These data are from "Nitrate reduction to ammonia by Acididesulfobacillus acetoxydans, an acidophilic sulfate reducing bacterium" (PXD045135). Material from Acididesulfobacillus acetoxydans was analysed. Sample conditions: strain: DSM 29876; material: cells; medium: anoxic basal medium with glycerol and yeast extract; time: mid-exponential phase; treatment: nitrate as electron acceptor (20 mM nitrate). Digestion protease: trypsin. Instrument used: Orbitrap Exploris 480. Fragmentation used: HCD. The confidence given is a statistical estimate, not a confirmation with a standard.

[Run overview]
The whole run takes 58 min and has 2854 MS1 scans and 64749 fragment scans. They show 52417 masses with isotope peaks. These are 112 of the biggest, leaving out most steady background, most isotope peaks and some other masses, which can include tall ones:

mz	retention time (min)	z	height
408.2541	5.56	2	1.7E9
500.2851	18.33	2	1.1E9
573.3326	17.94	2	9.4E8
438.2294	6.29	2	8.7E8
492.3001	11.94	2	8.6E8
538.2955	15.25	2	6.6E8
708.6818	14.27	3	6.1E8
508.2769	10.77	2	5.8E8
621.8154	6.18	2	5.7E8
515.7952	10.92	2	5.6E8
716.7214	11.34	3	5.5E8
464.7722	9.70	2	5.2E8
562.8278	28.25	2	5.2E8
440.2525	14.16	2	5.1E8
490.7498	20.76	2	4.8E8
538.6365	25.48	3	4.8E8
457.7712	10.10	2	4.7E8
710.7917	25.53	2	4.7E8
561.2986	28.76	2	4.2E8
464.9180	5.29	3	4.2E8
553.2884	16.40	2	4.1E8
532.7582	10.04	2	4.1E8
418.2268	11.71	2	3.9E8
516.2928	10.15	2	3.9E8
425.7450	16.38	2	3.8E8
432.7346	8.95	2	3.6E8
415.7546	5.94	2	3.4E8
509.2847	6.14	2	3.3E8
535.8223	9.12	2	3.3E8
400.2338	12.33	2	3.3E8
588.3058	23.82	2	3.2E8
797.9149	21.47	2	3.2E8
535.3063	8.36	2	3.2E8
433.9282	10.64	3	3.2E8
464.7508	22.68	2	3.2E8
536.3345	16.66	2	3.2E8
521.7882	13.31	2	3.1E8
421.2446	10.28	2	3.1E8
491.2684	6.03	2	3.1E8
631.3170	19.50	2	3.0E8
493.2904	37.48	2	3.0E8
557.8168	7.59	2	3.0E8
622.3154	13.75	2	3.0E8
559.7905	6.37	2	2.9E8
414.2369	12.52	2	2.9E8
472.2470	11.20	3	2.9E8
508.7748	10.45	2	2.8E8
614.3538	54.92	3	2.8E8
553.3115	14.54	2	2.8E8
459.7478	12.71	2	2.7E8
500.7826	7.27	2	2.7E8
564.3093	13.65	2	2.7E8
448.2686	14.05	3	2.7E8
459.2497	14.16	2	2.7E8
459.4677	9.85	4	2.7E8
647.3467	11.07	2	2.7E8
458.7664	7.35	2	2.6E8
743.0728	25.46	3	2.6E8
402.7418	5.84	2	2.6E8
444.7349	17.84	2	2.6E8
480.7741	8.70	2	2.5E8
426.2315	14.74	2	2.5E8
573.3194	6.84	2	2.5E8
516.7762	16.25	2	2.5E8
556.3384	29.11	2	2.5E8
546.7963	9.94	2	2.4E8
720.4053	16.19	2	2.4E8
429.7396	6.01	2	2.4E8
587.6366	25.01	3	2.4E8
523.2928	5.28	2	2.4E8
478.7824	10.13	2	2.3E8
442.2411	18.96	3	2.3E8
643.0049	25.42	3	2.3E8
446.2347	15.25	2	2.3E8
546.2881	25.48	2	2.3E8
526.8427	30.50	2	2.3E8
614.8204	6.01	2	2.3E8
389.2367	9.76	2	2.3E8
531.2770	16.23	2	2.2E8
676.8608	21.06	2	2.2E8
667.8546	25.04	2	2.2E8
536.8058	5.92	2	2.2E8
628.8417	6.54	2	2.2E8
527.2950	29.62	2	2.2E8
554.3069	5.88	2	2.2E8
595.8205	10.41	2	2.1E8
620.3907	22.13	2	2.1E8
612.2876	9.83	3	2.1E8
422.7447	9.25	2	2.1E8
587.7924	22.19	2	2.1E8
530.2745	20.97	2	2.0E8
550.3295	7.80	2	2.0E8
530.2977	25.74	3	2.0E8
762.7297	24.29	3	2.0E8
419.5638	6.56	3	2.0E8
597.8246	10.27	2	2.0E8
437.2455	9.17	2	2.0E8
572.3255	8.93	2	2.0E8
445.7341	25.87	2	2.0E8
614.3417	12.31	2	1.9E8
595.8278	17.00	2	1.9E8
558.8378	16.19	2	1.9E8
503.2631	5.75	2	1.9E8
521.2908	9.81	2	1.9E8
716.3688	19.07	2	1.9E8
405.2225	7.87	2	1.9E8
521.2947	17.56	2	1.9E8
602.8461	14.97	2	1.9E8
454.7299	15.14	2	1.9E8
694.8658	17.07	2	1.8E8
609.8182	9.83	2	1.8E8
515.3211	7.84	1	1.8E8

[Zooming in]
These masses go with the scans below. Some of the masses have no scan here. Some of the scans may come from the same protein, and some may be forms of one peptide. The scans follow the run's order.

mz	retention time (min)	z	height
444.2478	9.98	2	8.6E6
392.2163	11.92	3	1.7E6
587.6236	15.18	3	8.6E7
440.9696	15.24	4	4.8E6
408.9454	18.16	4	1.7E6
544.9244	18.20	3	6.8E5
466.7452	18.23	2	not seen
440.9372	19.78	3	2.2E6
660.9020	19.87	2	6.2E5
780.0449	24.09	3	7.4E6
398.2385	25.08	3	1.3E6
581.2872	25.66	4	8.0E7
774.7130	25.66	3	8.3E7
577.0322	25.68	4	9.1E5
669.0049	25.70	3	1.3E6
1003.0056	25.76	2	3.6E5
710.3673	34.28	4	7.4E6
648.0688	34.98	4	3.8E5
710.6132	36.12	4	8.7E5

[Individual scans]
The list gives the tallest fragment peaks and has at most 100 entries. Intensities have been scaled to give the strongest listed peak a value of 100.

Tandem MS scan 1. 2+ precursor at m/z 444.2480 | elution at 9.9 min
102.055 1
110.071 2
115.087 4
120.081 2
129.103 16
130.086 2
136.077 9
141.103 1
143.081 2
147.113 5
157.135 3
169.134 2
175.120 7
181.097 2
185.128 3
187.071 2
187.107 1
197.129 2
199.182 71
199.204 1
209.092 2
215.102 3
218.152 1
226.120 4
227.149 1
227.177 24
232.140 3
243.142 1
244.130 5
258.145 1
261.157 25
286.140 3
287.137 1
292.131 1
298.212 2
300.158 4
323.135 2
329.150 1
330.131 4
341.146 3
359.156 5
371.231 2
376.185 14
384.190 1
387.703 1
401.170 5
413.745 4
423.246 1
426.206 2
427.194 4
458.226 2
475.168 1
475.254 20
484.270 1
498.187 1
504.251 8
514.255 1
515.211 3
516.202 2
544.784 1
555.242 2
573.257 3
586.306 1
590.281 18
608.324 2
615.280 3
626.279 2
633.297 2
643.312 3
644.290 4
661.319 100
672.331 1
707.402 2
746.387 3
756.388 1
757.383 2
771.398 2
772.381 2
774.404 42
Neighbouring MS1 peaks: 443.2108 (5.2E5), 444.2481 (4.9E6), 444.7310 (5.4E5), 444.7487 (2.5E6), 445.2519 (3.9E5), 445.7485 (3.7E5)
Peak identities: 129.103 (y1-H2O); 130.086 (y1-NH3); 147.113 (y1); 157.135 (int LA-CO); 185.128 (int LA); 187.071 (int AD); 187.107 (int DV-CO); 199.182 (a2); 215.102 (int DV); 227.177 (b2); 244.130 (y2-NH3); 261.157 (y2); 286.140 (int ADV); 298.212 (b3); 300.158 (int LAD); 329.150 (int VDN); 330.131 (int DVD); 359.156 (y3-NH3); 376.185 (y3); 387.703 (y7++); 401.170 (int ADVD); 458.226 (y4-NH3); 475.254 (y4); 573.257 (y5-NH3); 590.281 (y5); 643.312 (y6-H2O); 644.290 (y6-NH3); 661.319 (y6); 756.388 (y7-H2O); 757.383 (y7-NH3); 774.404 (y7)
Peptide: ILADVDNK
Conf.: 0.99
Alternatives: none

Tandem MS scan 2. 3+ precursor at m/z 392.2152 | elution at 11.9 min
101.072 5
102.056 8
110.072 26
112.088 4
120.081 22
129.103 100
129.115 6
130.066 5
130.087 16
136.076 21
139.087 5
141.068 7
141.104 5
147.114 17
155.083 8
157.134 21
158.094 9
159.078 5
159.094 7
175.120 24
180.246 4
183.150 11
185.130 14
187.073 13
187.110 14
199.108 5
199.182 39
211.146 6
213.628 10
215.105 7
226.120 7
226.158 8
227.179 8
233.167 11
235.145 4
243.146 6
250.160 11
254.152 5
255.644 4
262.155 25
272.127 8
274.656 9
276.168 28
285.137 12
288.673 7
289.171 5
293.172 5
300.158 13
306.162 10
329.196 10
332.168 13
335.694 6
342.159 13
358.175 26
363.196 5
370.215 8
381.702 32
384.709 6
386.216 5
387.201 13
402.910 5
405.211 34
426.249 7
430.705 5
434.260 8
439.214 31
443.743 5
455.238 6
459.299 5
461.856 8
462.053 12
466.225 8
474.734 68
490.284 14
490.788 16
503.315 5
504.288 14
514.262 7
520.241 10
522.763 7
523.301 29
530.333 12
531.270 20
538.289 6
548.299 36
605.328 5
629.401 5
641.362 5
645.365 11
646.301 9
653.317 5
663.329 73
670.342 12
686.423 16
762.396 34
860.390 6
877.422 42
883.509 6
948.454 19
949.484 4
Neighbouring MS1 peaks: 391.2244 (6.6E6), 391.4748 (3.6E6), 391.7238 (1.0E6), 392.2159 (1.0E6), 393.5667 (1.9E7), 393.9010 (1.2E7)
Compared with scan 1, the neutral mass is about 287.14 Da heavier. The peaks in common include that scan's b2. Moved by the same mass: that scan's y1 to 434.260 (y3 here), y2 to 548.299 (y4 here), y3 to 663.329 (y5 here), y4 to 762.396 (y6 here), y5 to 877.422 (y7 here).
Peak identities: 112.088 (R-NH3 immonium); 129.115 (R immonium); 158.094 (y1-NH3); 175.120 (y1); 199.182 (a2); 227.179 (b2); 274.656 (y4++); 300.158 (int LAD); 306.162 (y2); 332.168 (y5++); 358.175 (int DNK); 381.702 (y6++); 386.216 (parent-H2O+++); 430.705 (y7-NH3++); 434.260 (y3); 439.214 (y7++); 466.225 (y8-NH3++); 474.734 (y8++); 522.763 (y9-NH3++); 531.270 (y9++); 548.299 (y4); 646.301 (y5-NH3); 663.329 (y5); 762.396 (y6); 860.390 (y7-NH3); 877.422 (y7); 948.454 (y8)
Peptide: ILADVDNKMR
Conf.: 0.99
Alternatives: none

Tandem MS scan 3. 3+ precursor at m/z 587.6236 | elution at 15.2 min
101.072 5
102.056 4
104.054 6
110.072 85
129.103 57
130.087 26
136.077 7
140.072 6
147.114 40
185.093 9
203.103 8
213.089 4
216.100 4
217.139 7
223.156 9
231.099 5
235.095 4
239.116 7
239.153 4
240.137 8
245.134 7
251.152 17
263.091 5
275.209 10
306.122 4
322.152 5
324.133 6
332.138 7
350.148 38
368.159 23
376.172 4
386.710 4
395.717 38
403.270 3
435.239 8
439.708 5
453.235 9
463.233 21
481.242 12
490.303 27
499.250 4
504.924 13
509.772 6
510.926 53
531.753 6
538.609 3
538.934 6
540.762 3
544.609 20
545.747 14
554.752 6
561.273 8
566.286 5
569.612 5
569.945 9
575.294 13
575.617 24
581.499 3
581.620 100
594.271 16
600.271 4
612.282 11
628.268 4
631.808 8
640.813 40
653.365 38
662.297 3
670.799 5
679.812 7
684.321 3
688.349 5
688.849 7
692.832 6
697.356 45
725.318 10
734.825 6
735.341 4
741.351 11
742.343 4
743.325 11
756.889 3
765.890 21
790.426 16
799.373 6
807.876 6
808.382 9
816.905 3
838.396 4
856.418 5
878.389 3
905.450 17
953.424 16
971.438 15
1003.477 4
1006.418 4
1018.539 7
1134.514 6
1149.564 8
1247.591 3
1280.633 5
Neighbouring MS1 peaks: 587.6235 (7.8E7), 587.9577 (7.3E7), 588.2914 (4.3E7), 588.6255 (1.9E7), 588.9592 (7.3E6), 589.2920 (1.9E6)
Peak identities: 101.072 (Q immonium); 102.056 (a1); 104.054 (M immonium); 110.072 (H immonium); 129.103 (y1-H2O); 130.087 (y1-NH3); 136.077 (Y immonium); 147.114 (y1); 203.103 (a2); 213.089 (b2-H2O); 216.100 (int SQ); 217.139 (int LM-CO); 223.156 (int HL-CO); 231.099 (b2); 235.095 (int MM-CO); 239.116 (int TH); 245.134 (int LM); 251.152 (int HL); 263.091 (int MM); 275.209 (y2); 350.148 (b3-H2O); 368.159 (b3); 376.172 (int LMM); 386.710 (y6-H2O++); 395.717 (y6++); 403.270 (y3); 453.235 (y7++); 463.233 (b4-H2O); 481.242 (b4); 490.303 (y4); 509.772 (y8++); 510.926 (y12+++); 544.609 (y13+++); 545.747 (b9-H2O++); 554.752 (b9++); 566.286 (y9-H2O++); 575.294 (y9++); 581.620 (parent-H2O+++); 594.271 (b5-H2O); 612.282 (b5); 631.808 (y10-H2O++); 640.813 (y10++); 653.365 (y5); 670.799 (b11-H2O++); 688.349 (y11-H2O++); 688.849 (y11-NH3++); 697.356 (y11++); 725.318 (b6-H2O); 734.825 (b12-H2O++); 743.325 (b6); 756.889 (y12-H2O++); 765.890 (y12++); 790.426 (y6); 799.373 (b13-NH3++); 807.876 (b13++); 808.382 (b13++ isotope); 838.396 (b7-H2O); 856.418 (b7); 905.450 (y7); 953.424 (b8-H2O); 971.438 (b8); 1018.539 (y8); 1280.633 (y10)
Peptide: ETHLMMLDHYSQKK
Conf.: 0.99
Alternatives: none

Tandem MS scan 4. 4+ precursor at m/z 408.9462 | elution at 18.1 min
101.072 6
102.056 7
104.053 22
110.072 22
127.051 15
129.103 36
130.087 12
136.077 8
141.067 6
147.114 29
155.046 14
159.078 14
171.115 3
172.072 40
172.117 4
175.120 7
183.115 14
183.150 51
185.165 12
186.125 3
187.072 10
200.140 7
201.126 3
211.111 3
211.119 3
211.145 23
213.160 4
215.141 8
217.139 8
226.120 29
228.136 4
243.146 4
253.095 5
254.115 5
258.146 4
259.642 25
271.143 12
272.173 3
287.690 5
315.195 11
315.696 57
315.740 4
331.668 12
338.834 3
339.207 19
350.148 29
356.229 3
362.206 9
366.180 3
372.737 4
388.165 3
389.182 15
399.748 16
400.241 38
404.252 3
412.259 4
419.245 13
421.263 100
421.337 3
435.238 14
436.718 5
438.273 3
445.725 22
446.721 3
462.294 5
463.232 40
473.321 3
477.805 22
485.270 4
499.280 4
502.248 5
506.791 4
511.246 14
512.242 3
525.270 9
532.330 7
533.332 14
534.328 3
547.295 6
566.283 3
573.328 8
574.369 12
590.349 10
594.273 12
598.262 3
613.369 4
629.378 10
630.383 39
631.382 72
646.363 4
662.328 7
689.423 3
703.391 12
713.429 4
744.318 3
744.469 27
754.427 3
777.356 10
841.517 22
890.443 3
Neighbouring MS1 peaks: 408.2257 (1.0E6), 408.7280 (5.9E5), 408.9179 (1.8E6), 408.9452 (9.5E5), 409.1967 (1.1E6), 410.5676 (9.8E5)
Relative to scan 3, the neutral mass is about 128.09 Da lighter. The peaks in common include scan 3's y1. Shifted by that mass, divided by the ion's charge: scan 3's y4 to 362.206 (y3 here), y5 to 525.270 (y4 here), y6 to 662.328 (y5 here), y6++ to 331.668 (y5++ here), y7 to 777.356 (y6 here).
Peak identities: 101.072 (Q immonium); 102.056 (a1); 104.053 (M immonium); 110.072 (H immonium); 129.103 (y1-H2O); 130.087 (y1-NH3); 136.077 (Y immonium); 147.114 (y1); 258.146 (y2-NH3); 331.668 (y5++); 350.148 (b3-H2O); 362.206 (y3); 366.180 (int LDH); 388.165 (int HYS); 389.182 (y6++); 436.718 (y7-H2O++); 445.725 (y7++); 463.232 (b4-H2O); 511.246 (y8++); 525.270 (y4); 594.273 (b5-H2O); 662.328 (y5); 777.356 (y6); 890.443 (y7)
Peptide: ETHLMMLDHYSQK
Conf.: 0.99
Alternatives: none
Likely co-fragmented peptide: GNVLPIGGLKEK (3+, m/z 408.92): 172.072 (b2); 271.143 (b3); 404.252 (y3); 631.382 (y6); 744.469 (y7); 841.517 (y8)

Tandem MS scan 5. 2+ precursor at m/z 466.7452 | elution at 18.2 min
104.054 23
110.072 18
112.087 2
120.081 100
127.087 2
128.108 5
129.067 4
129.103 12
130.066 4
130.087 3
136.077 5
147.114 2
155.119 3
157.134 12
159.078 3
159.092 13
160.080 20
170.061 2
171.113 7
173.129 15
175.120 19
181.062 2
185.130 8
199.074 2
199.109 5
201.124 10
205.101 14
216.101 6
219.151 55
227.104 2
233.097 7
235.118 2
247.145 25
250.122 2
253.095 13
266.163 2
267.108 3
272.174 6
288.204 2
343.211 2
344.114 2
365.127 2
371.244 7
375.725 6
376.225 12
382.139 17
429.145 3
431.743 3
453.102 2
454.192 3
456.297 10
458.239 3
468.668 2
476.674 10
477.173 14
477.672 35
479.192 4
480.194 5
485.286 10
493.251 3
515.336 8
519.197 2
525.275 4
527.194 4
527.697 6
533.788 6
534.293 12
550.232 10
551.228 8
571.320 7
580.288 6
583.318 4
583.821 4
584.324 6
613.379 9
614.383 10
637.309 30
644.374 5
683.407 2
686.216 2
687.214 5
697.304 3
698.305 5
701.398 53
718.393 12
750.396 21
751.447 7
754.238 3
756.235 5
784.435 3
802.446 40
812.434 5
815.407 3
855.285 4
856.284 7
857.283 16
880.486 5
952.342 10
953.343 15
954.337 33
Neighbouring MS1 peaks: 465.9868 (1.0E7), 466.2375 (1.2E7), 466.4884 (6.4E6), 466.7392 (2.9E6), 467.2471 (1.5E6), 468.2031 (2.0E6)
Peak identities: none made
Peptide: no peptide assigned

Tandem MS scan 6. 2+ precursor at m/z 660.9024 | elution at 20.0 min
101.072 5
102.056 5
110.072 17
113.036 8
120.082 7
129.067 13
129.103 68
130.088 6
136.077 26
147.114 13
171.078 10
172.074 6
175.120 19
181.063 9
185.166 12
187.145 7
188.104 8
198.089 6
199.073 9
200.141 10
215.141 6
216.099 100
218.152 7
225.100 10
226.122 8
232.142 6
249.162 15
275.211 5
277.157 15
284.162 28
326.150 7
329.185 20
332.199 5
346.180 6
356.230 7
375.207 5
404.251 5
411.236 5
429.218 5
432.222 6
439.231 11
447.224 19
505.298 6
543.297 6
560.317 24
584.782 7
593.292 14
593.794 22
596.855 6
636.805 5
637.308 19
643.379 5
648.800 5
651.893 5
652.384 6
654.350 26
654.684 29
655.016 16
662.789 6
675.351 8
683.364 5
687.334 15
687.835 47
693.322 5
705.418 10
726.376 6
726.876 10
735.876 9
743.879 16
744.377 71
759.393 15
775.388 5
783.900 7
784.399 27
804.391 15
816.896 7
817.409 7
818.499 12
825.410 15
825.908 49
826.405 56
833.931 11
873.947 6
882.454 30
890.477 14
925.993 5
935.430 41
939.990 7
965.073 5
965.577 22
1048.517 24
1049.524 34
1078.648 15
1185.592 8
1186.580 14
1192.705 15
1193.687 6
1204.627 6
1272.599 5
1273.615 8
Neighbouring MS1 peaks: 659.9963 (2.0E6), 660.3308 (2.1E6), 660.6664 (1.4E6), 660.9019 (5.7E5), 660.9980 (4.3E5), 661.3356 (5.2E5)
Peak identities: 102.056 (E immonium); 120.082 (F immonium); 129.103 (y1-H2O); 130.088 (y1-NH3); 147.114 (y1); 226.122 (b2-NH3); 275.211 (y2); 356.230 (b3); 404.251 (y3); 505.298 (y4); 596.855 (y10++); 651.893 (parent-H2O++); 652.384 (parent-NH3++); 705.418 (y6); 818.499 (y7); 965.577 (y8); 1078.648 (y9); 1192.705 (y10)
Peptide: KNIFISLTEKK
Conf.: 0.90
Alternatives: none
Likely co-fragmented peptide: TNLYLTSHLMEDKQER (3+, m/z 660.00): 175.120 (y1); 216.099 (b2); 329.185 (b3); 432.222 (y3); 560.317 (y4); 675.351 (y5); 804.391 (y6); 935.430 (y7); 1048.517 (y8); 1272.599 (y10)

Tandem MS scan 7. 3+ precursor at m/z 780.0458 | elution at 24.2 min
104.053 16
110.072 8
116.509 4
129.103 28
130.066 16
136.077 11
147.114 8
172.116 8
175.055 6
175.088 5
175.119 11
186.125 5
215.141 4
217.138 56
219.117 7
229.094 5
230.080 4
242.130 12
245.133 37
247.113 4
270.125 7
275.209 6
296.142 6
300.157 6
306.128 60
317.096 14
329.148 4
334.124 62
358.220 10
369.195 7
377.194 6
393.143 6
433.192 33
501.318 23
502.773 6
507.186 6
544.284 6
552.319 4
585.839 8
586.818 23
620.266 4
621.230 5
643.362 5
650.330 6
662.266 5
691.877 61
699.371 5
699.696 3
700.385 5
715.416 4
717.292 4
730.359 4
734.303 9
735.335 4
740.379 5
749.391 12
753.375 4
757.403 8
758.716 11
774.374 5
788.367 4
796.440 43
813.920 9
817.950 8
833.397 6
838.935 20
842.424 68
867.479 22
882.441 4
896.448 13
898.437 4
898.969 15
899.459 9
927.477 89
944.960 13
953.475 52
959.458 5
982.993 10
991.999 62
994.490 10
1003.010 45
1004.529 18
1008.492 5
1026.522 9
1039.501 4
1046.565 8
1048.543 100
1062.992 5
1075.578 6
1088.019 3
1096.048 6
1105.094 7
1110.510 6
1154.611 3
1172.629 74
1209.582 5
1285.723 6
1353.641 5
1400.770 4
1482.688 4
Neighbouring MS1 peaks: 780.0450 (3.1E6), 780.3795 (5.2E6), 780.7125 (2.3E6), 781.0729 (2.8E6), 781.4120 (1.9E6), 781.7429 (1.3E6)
Peak identities: 104.053 (M immonium); 110.072 (H immonium); 129.103 (y1-H2O); 136.077 (Y immonium); 147.114 (y1); 229.094 (int NN); 230.080 (int ND); 270.125 (b2-CH4SO); 275.209 (y2); 306.128 (a2); 329.148 (int VND); 334.124 (b2); 369.195 (b3-CH4SO); 377.194 (int PAHA); 393.143 (int NDY); 433.192 (b3); 502.773 (y9++); 507.186 (int NDYN); 552.319 (y5); 586.818 (y11++); 643.362 (y12++); 650.330 (int PFGGYK); 662.266 (b5); 691.877 (y13-NH3++); 700.385 (y13++); 757.403 (y14++); 758.716 (parent-CH4SO+++); 774.374 (parent-NH3+++); 796.440 (y7); 838.935 (y15++); 867.479 (y8); 896.448 (y16++); 944.960 (y17-NH3++); 953.475 (y17++); 994.490 (y18-NH3++); 1003.010 (y18++); 1004.529 (y9); 1075.578 (y10); 1096.048 (y19++); 1172.629 (y11); 1285.723 (y12)
Peptide: M(ox)WVNDYNNLPAHAPFGGYKK
Conf.: 0.99
Alternatives: none
Likely co-fragmented peptide: MILEGIGEDPDREGLVDTPKR (3+, m/z 780.74): 175.119 (y1); 245.133 (b2); 358.220 (b3); 501.318 (y4); 544.284 (b5); 715.416 (y6)

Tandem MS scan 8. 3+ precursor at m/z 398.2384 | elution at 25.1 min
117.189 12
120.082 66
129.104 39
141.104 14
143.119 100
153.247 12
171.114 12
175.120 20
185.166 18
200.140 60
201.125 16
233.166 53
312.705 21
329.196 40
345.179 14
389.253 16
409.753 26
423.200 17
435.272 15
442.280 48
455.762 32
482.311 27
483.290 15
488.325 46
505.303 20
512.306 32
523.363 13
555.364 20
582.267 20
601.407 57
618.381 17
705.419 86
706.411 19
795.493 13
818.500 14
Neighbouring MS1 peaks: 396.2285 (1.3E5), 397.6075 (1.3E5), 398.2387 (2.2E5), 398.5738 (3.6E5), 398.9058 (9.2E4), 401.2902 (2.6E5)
Relative to scan 6, this peptide measures about 128.10 Da lighter. Shared peaks include scan 6's y4, y6 and y7.
Peak identities: 120.082 (F immonium); 129.104 (y1-H2O); 200.140 (a2); 409.753 (y7++); 483.290 (y8++); 505.303 (y4); 618.381 (y5); 705.419 (y6); 818.500 (y7)
Peptide: NIFISLTEKK
Conf.: 0.99
Alternatives: none

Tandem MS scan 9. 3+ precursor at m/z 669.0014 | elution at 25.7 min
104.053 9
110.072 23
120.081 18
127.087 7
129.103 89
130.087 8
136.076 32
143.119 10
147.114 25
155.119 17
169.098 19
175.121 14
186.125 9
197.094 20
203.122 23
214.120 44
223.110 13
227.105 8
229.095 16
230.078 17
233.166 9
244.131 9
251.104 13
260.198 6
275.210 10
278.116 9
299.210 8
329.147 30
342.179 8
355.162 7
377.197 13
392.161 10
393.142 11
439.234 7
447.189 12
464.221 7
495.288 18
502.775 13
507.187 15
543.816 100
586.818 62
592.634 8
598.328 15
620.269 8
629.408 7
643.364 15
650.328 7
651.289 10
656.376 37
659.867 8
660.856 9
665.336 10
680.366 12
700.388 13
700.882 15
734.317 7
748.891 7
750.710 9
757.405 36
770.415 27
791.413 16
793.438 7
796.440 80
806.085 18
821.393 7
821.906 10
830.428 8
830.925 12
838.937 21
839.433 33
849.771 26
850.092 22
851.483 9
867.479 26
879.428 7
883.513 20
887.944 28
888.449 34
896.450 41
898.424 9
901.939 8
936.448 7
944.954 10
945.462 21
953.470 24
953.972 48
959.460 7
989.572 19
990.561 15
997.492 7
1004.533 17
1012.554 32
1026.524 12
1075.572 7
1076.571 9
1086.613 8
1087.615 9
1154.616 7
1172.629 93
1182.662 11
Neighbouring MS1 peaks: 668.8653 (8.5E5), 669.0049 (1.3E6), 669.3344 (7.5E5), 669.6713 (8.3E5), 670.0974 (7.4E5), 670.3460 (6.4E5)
Compared with scan 7, this peptide measures about 333.13 Da lighter. The peaks in common include scan 7's y11, y11++, y12++, y13++, y14++, y15++, y16++ and y17++.
Peak identities: 110.072 (H immonium); 120.081 (F immonium); 129.103 (y1-H2O); 130.087 (y1-NH3); 136.076 (Y immonium); 147.114 (y1); 186.125 (a2); 197.094 (b2-NH3); 214.120 (b2); 275.210 (y2); 278.116 (int GGY); 329.147 (b3); 342.179 (int NNL); 377.197 (int PAHA); 392.161 (int YNN); 393.142 (int NDY); 439.234 (int NNLP); 502.775 (y9++); 507.187 (int NDYN); 586.818 (y11++); 643.364 (y12++); 700.388 (y13++); 748.891 (y14-NH3++); 757.405 (y14++); 796.440 (y7); 830.428 (y15-NH3++); 830.925 (y15-NH3++ isotope); 838.937 (y15++); 839.433 (y15++ isotope); 867.479 (y8); 887.944 (y16-NH3++); 888.449 (y16-NH3++ isotope); 896.450 (y16++); 944.954 (y17-NH3++); 945.462 (y17-NH3++ isotope); 953.470 (y17++); 953.972 (y17++ isotope); 1004.533 (y9); 1075.572 (y10); 1076.571 (y10 isotope); 1172.629 (y11)
Peptide: VNDYNNLPAHAPFGGYKK
Conf.: 0.90
Alternatives: none

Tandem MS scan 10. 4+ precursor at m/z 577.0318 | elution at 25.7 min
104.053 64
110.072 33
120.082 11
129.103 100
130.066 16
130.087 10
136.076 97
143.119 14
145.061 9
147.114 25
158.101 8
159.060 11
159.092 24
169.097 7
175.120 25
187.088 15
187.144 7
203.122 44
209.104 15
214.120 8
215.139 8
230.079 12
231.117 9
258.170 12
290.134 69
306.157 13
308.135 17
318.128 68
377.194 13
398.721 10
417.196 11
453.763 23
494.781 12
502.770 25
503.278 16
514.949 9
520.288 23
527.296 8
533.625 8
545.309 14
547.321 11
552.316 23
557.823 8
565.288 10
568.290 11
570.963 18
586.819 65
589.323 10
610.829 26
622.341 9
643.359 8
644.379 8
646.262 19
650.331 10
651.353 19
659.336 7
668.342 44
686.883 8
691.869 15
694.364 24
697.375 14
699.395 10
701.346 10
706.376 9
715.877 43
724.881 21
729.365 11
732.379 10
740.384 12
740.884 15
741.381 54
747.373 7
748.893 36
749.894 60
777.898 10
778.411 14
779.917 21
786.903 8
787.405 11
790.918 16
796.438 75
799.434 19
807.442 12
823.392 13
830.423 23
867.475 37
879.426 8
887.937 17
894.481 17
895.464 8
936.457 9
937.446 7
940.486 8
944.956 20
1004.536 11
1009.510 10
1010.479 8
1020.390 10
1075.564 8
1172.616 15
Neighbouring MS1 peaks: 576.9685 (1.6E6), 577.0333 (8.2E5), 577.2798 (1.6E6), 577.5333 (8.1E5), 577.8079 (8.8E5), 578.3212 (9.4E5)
Relative to scan 7, this peptide measures about 33.02 Da lighter. The peaks in common include that scan's y7, y8, y9, y9++, y10, y11, y11++ and y12++.
Peak identities: 104.053 (M immonium); 110.072 (H immonium); 120.082 (F immonium); 129.103 (y1-H2O); 130.087 (y1-NH3); 136.076 (Y immonium); 147.114 (y1); 159.092 (W immonium); 169.097 (int PA); 209.104 (int AH); 214.120 (int VN); 230.079 (int ND); 290.134 (a2); 306.157 (int PAH); 318.128 (b2); 377.194 (int PAHA); 398.721 (y7++); 417.196 (b3); 502.770 (y9++); 552.316 (y5); 586.819 (y11++); 643.359 (y12++); 646.262 (b5); 650.331 (int PFGGYK); 691.869 (y13++); 699.395 (y6); 740.384 (y14-NH3++); 740.884 (y14-NH3++ isotope); 748.893 (y14++); 796.438 (y7); 830.423 (y15++); 867.475 (y8); 879.426 (y16-NH3++); 887.937 (y16++); 936.457 (y17-NH3++); 944.956 (y17++); 1004.536 (y9); 1020.390 (b8); 1075.564 (y10); 1172.616 (y11)
Peptide: MWVNDYNN(-nh3)LPAHAPFGGYKK
Conf.: 0.70
Alternatives: MWVNDYN(-nh3)NLPAHAPFGGYKK (0.05)

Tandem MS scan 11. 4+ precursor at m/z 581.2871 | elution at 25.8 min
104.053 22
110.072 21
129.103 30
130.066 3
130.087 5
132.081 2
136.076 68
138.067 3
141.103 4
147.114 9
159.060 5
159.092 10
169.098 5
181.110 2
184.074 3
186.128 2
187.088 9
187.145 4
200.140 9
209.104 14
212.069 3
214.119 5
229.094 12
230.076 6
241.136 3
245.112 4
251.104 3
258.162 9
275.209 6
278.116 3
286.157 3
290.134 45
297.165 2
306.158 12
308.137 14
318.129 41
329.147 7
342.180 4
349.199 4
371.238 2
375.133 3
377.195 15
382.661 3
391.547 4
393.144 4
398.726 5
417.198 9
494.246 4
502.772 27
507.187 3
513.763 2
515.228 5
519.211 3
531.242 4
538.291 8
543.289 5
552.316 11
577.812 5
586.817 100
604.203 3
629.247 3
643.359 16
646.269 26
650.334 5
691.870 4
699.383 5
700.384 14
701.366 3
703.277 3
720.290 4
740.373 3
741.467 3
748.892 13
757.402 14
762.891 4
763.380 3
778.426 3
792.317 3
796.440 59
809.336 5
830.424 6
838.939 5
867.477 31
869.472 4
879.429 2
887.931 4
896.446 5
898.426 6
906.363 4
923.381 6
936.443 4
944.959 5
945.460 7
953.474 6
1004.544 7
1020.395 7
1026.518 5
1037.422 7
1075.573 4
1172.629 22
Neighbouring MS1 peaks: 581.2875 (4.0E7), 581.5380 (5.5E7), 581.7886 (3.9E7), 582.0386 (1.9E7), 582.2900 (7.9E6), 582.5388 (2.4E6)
Relative to scan 7, the neutral mass is about 16.00 Da lighter. Shared peaks include that scan's y11, y11++, y12++, y13++, y14++, y15++, y16++ and y17++. Shifted by that mass: scan 7's b2 to 318.129, b3 to 417.198, b5 to 646.269.
Peak identities: 104.053 (M immonium); 110.072 (H immonium); 129.103 (y1-H2O); 130.087 (y1-NH3); 136.076 (Y immonium); 141.103 (int PA-CO); 147.114 (y1); 159.092 (W immonium); 169.098 (int PA); 181.110 (int AH-CO); 209.104 (int AH); 214.119 (int VN); 229.094 (int NN); 230.076 (int ND); 258.162 (int WV-CO); 275.209 (y2); 278.116 (int YN); 286.157 (int WV); 290.134 (a2); 306.158 (int PAH); 318.129 (b2); 329.147 (int VND); 342.180 (int NNL); 377.195 (int PAHA); 391.547 (y11+++); 393.144 (int NDY); 398.726 (y7++); 417.198 (b3); 502.772 (y9++); 507.187 (int NDYN); 515.228 (int WVND); 531.242 (b4); 538.291 (y10++); 552.316 (y5); 586.817 (y11++); 629.247 (b5-NH3); 643.359 (y12++); 646.269 (b5); 650.334 (int PFGGYK); 691.870 (y13-NH3++); 699.383 (y6); 700.384 (y13++); 748.892 (y14-NH3++); 757.402 (y14++); 796.440 (y7); 809.336 (b6); 830.424 (y15-NH3++); 838.939 (y15++); 867.477 (y8); 887.931 (y16-NH3++); 896.446 (y16++); 923.381 (b7); 944.959 (y17-NH3++); 945.460 (y17-NH3++ isotope); 953.474 (y17++); 1004.544 (y9); 1020.395 (b8-NH3); 1037.422 (b8); 1075.573 (y10); 1172.629 (y11)
Peptide: MWVNDYNNLPAHAPFGGYKK
Conf.: 0.99
Alternatives: none

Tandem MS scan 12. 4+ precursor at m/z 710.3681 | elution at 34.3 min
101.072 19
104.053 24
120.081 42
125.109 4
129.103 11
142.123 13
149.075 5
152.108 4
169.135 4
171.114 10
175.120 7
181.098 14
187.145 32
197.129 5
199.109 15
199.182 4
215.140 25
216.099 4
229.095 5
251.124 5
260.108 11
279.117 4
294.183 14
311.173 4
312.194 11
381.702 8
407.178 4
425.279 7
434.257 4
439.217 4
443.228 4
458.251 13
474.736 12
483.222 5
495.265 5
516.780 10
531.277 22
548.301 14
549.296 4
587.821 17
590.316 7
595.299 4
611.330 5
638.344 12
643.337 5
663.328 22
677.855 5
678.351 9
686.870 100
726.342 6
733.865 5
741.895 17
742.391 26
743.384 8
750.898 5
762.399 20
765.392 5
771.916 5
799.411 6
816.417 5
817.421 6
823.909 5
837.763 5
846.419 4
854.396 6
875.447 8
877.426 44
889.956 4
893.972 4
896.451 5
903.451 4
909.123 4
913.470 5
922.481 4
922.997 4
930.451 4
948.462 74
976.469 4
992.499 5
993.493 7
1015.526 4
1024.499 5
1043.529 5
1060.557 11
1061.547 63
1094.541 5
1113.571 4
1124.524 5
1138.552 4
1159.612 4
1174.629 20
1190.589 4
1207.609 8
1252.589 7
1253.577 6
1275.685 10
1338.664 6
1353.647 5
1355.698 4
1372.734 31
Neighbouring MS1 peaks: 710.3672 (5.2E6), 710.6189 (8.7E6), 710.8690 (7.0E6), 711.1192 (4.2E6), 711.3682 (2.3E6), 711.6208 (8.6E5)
Relative to scan 2, this peptide measures about 1663.82 Da heavier. Shared peaks include that scan's y5, y6, y6++, y7, y7++, y8, y8++ and y9++.
Peak identities: 101.072 (Q immonium); 104.053 (M immonium); 120.081 (F immonium); 171.114 (int GL); 175.120 (y1); 181.098 (int PT-H2O); 187.145 (a2); 197.129 (b2-H2O); 199.109 (int PT); 215.140 (b2); 216.099 (int TN); 229.095 (int NN); 251.124 (int FM-CO); 260.108 (int MQ); 279.117 (int FM); 294.183 (int PTI-H2O); 311.173 (b3-H2O); 312.194 (int PTI); 381.702 (y6++); 407.178 (int FMQ); 425.279 (int PTIL); 434.257 (y3); 439.217 (y7++); 443.228 (b4); 458.251 (y12+++); 474.736 (y8++); 483.222 (b5-NH3); 531.277 (y9++); 548.301 (y4); 587.821 (y10++); 595.299 (b11-H2O++); 638.344 (y11++); 663.328 (y5); 678.351 (y12-NH3++); 686.870 (y12++); 733.865 (b13++); 741.895 (y13-H2O++); 742.391 (y13-NH3++); 750.898 (y13++); 762.399 (y6); 799.411 (y21+++); 816.417 (y14++); 823.909 (b15-H2O++); 875.447 (y23+++); 877.426 (y7); 889.956 (y15++); 896.451 (b9-NH3); 909.123 (y24+++); 913.470 (b9); 930.451 (y8-H2O); 948.462 (y8); 1043.529 (b10-NH3); 1060.557 (b10); 1061.547 (y9); 1113.571 (y19++); 1174.629 (y10); 1190.589 (b11-NH3); 1207.609 (b11); 1275.685 (y11); 1338.664 (b12); 1355.698 (y12-NH3); 1372.734 (y12)
Peptide: LTNNGLDKGFFMQPTILADVDNKMR
Conf.: 0.99
Alternatives: none

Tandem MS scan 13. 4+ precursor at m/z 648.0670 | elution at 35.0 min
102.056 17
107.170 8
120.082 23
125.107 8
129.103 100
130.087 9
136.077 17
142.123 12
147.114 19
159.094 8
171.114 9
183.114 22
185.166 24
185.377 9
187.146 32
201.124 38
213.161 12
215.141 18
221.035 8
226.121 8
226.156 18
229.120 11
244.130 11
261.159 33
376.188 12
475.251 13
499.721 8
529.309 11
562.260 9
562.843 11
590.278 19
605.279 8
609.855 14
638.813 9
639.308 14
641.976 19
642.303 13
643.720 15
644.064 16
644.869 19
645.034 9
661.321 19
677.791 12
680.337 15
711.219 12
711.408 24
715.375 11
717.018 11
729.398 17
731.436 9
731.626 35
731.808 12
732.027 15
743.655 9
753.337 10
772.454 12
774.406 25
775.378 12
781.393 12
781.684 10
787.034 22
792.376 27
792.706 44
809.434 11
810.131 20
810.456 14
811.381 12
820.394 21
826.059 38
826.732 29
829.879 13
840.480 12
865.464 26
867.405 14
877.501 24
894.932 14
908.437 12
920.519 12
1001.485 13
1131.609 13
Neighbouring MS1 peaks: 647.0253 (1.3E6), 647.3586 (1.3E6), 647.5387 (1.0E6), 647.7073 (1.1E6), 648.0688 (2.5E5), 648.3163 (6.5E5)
Peak identities: none made
Peptide: none found

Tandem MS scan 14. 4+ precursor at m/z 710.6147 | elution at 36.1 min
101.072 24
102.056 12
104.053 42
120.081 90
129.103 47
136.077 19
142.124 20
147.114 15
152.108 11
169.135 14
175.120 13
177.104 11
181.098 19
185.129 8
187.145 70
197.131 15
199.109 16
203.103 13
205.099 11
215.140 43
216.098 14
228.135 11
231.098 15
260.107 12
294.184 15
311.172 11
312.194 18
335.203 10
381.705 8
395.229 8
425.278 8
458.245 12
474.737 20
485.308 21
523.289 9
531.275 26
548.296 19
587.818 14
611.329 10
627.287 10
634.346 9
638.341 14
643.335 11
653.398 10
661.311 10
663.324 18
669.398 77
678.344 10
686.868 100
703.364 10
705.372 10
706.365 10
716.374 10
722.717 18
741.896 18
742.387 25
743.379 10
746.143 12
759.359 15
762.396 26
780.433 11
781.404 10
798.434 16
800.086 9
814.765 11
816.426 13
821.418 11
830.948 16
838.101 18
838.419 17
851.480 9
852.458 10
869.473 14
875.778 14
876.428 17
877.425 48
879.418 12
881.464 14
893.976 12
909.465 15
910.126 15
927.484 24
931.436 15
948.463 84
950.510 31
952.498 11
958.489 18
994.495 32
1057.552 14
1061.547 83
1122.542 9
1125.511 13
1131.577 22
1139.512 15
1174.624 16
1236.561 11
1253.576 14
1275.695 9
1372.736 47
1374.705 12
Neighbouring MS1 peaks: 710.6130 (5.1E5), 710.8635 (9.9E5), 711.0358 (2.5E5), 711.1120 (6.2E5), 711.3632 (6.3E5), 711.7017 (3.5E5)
Compared with scan 12, this peptide measures about 0.99 Da heavier. The peaks in common include that scan's y10, y10++, y11, y11++, y12, y12++, y12+++ and y14++. Moved by the same mass, divided by the ion's charge: that scan's b10 to 1061.547, y23+++ to 875.778, y24+++ to 909.465.
Peak identities: 101.072 (Q immonium); 104.053 (M immonium); 120.081 (F immonium); 175.120 (y1); 177.104 (int GF-CO); 181.098 (int PT-H2O); 185.129 (int LA); 187.145 (a2); 197.131 (b2-H2O); 199.109 (int PT); 205.099 (int GF); 215.140 (b2); 216.098 (int TN); 260.107 (int MQ); 294.184 (int PTI-H2O); 311.172 (b3-H2O); 312.194 (int PTI); 381.705 (y6++); 425.278 (int PTIL); 458.245 (y12+++); 474.737 (y8++); 531.275 (b10++); 548.296 (y4); 587.818 (y10++); 638.341 (y11++); 661.311 (b12-H2O++); 663.324 (y5); 678.344 (y12-NH3++); 686.868 (y12++); 706.365 (parent-NH3++++); 741.896 (y13-H2O++); 742.387 (y13-NH3++); 762.396 (y6); 816.426 (y14++); 875.778 (y23+++); 877.425 (y7); 909.465 (y24+++); 931.436 (y8-NH3); 948.463 (y8); 1061.547 (b10); 1174.624 (y10); 1275.695 (y11); 1372.736 (y12)
Peptide: LTNN(deam)GLDKGFFMQPTILADVDNKMR
Conf.: 0.80
Alternatives: LTNNGLDKGFFMQPTILADVDNKMR as its M+1 isotope (0.15)

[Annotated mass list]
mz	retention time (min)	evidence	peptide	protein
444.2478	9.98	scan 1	ILADVDNK	Aldehyde dehydrogenase B (A0A8S0WW96)
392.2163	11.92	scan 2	ILADVDNKMR	Aldehyde dehydrogenase B (A0A8S0WW96)
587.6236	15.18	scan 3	ETHLMMLDHYSQKK	Aldehyde dehydrogenase B (A0A8S0WW96)
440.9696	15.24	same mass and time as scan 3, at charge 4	ETHLMMLDHYSQKK	Aldehyde dehydrogenase B (A0A8S0WW96)
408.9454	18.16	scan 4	ETHLMMLDHYSQK	Aldehyde dehydrogenase B (A0A8S0WW96)
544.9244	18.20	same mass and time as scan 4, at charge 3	ETHLMMLDHYSQK	Aldehyde dehydrogenase B (A0A8S0WW96)
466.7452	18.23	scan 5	not assigned	-
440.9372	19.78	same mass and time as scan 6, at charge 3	KNIFISLTEKK	Aldehyde dehydrogenase B (A0A8S0WW96)
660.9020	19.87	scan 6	KNIFISLTEKK	Aldehyde dehydrogenase B (A0A8S0WW96)
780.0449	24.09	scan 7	M(ox)WVNDYNNLPAHAPFGGYKK	Aldehyde dehydrogenase B (A0A8S0WW96)
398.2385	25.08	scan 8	NIFISLTEKK	Aldehyde dehydrogenase B (A0A8S0WW96)
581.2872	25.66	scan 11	MWVNDYNNLPAHAPFGGYKK	Aldehyde dehydrogenase B (A0A8S0WW96)
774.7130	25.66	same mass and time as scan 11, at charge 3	MWVNDYNNLPAHAPFGGYKK	Aldehyde dehydrogenase B (A0A8S0WW96)
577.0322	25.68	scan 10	MWVNDYNN(-nh3)LPAHAPFGGYKK (uncertain)	Aldehyde dehydrogenase B (A0A8S0WW96), if the peptide is right
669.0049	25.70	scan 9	VNDYNNLPAHAPFGGYKK	Aldehyde dehydrogenase B (A0A8S0WW96)
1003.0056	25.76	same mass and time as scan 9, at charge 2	VNDYNNLPAHAPFGGYKK	Aldehyde dehydrogenase B (A0A8S0WW96)
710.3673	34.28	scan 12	LTNNGLDKGFFMQPTILADVDNKMR	Aldehyde dehydrogenase B (A0A8S0WW96)
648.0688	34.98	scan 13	not assigned	-
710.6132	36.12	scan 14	LTNN(deam)GLDKGFFMQPTILADVDNKMR (modification uncertain)	Aldehyde dehydrogenase B (A0A8S0WW96)

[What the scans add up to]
- Scans 1, 2, 3, 4, 6, 7, 8, 9, 11, 12 and 14: 9 peptides of Aldehyde dehydrogenase B (DEACI_0771, A0A8S0WW96). These scans cover residues 358-382, 439-458 and 464-487 of its 491 residues. Scan 10 may belong here too.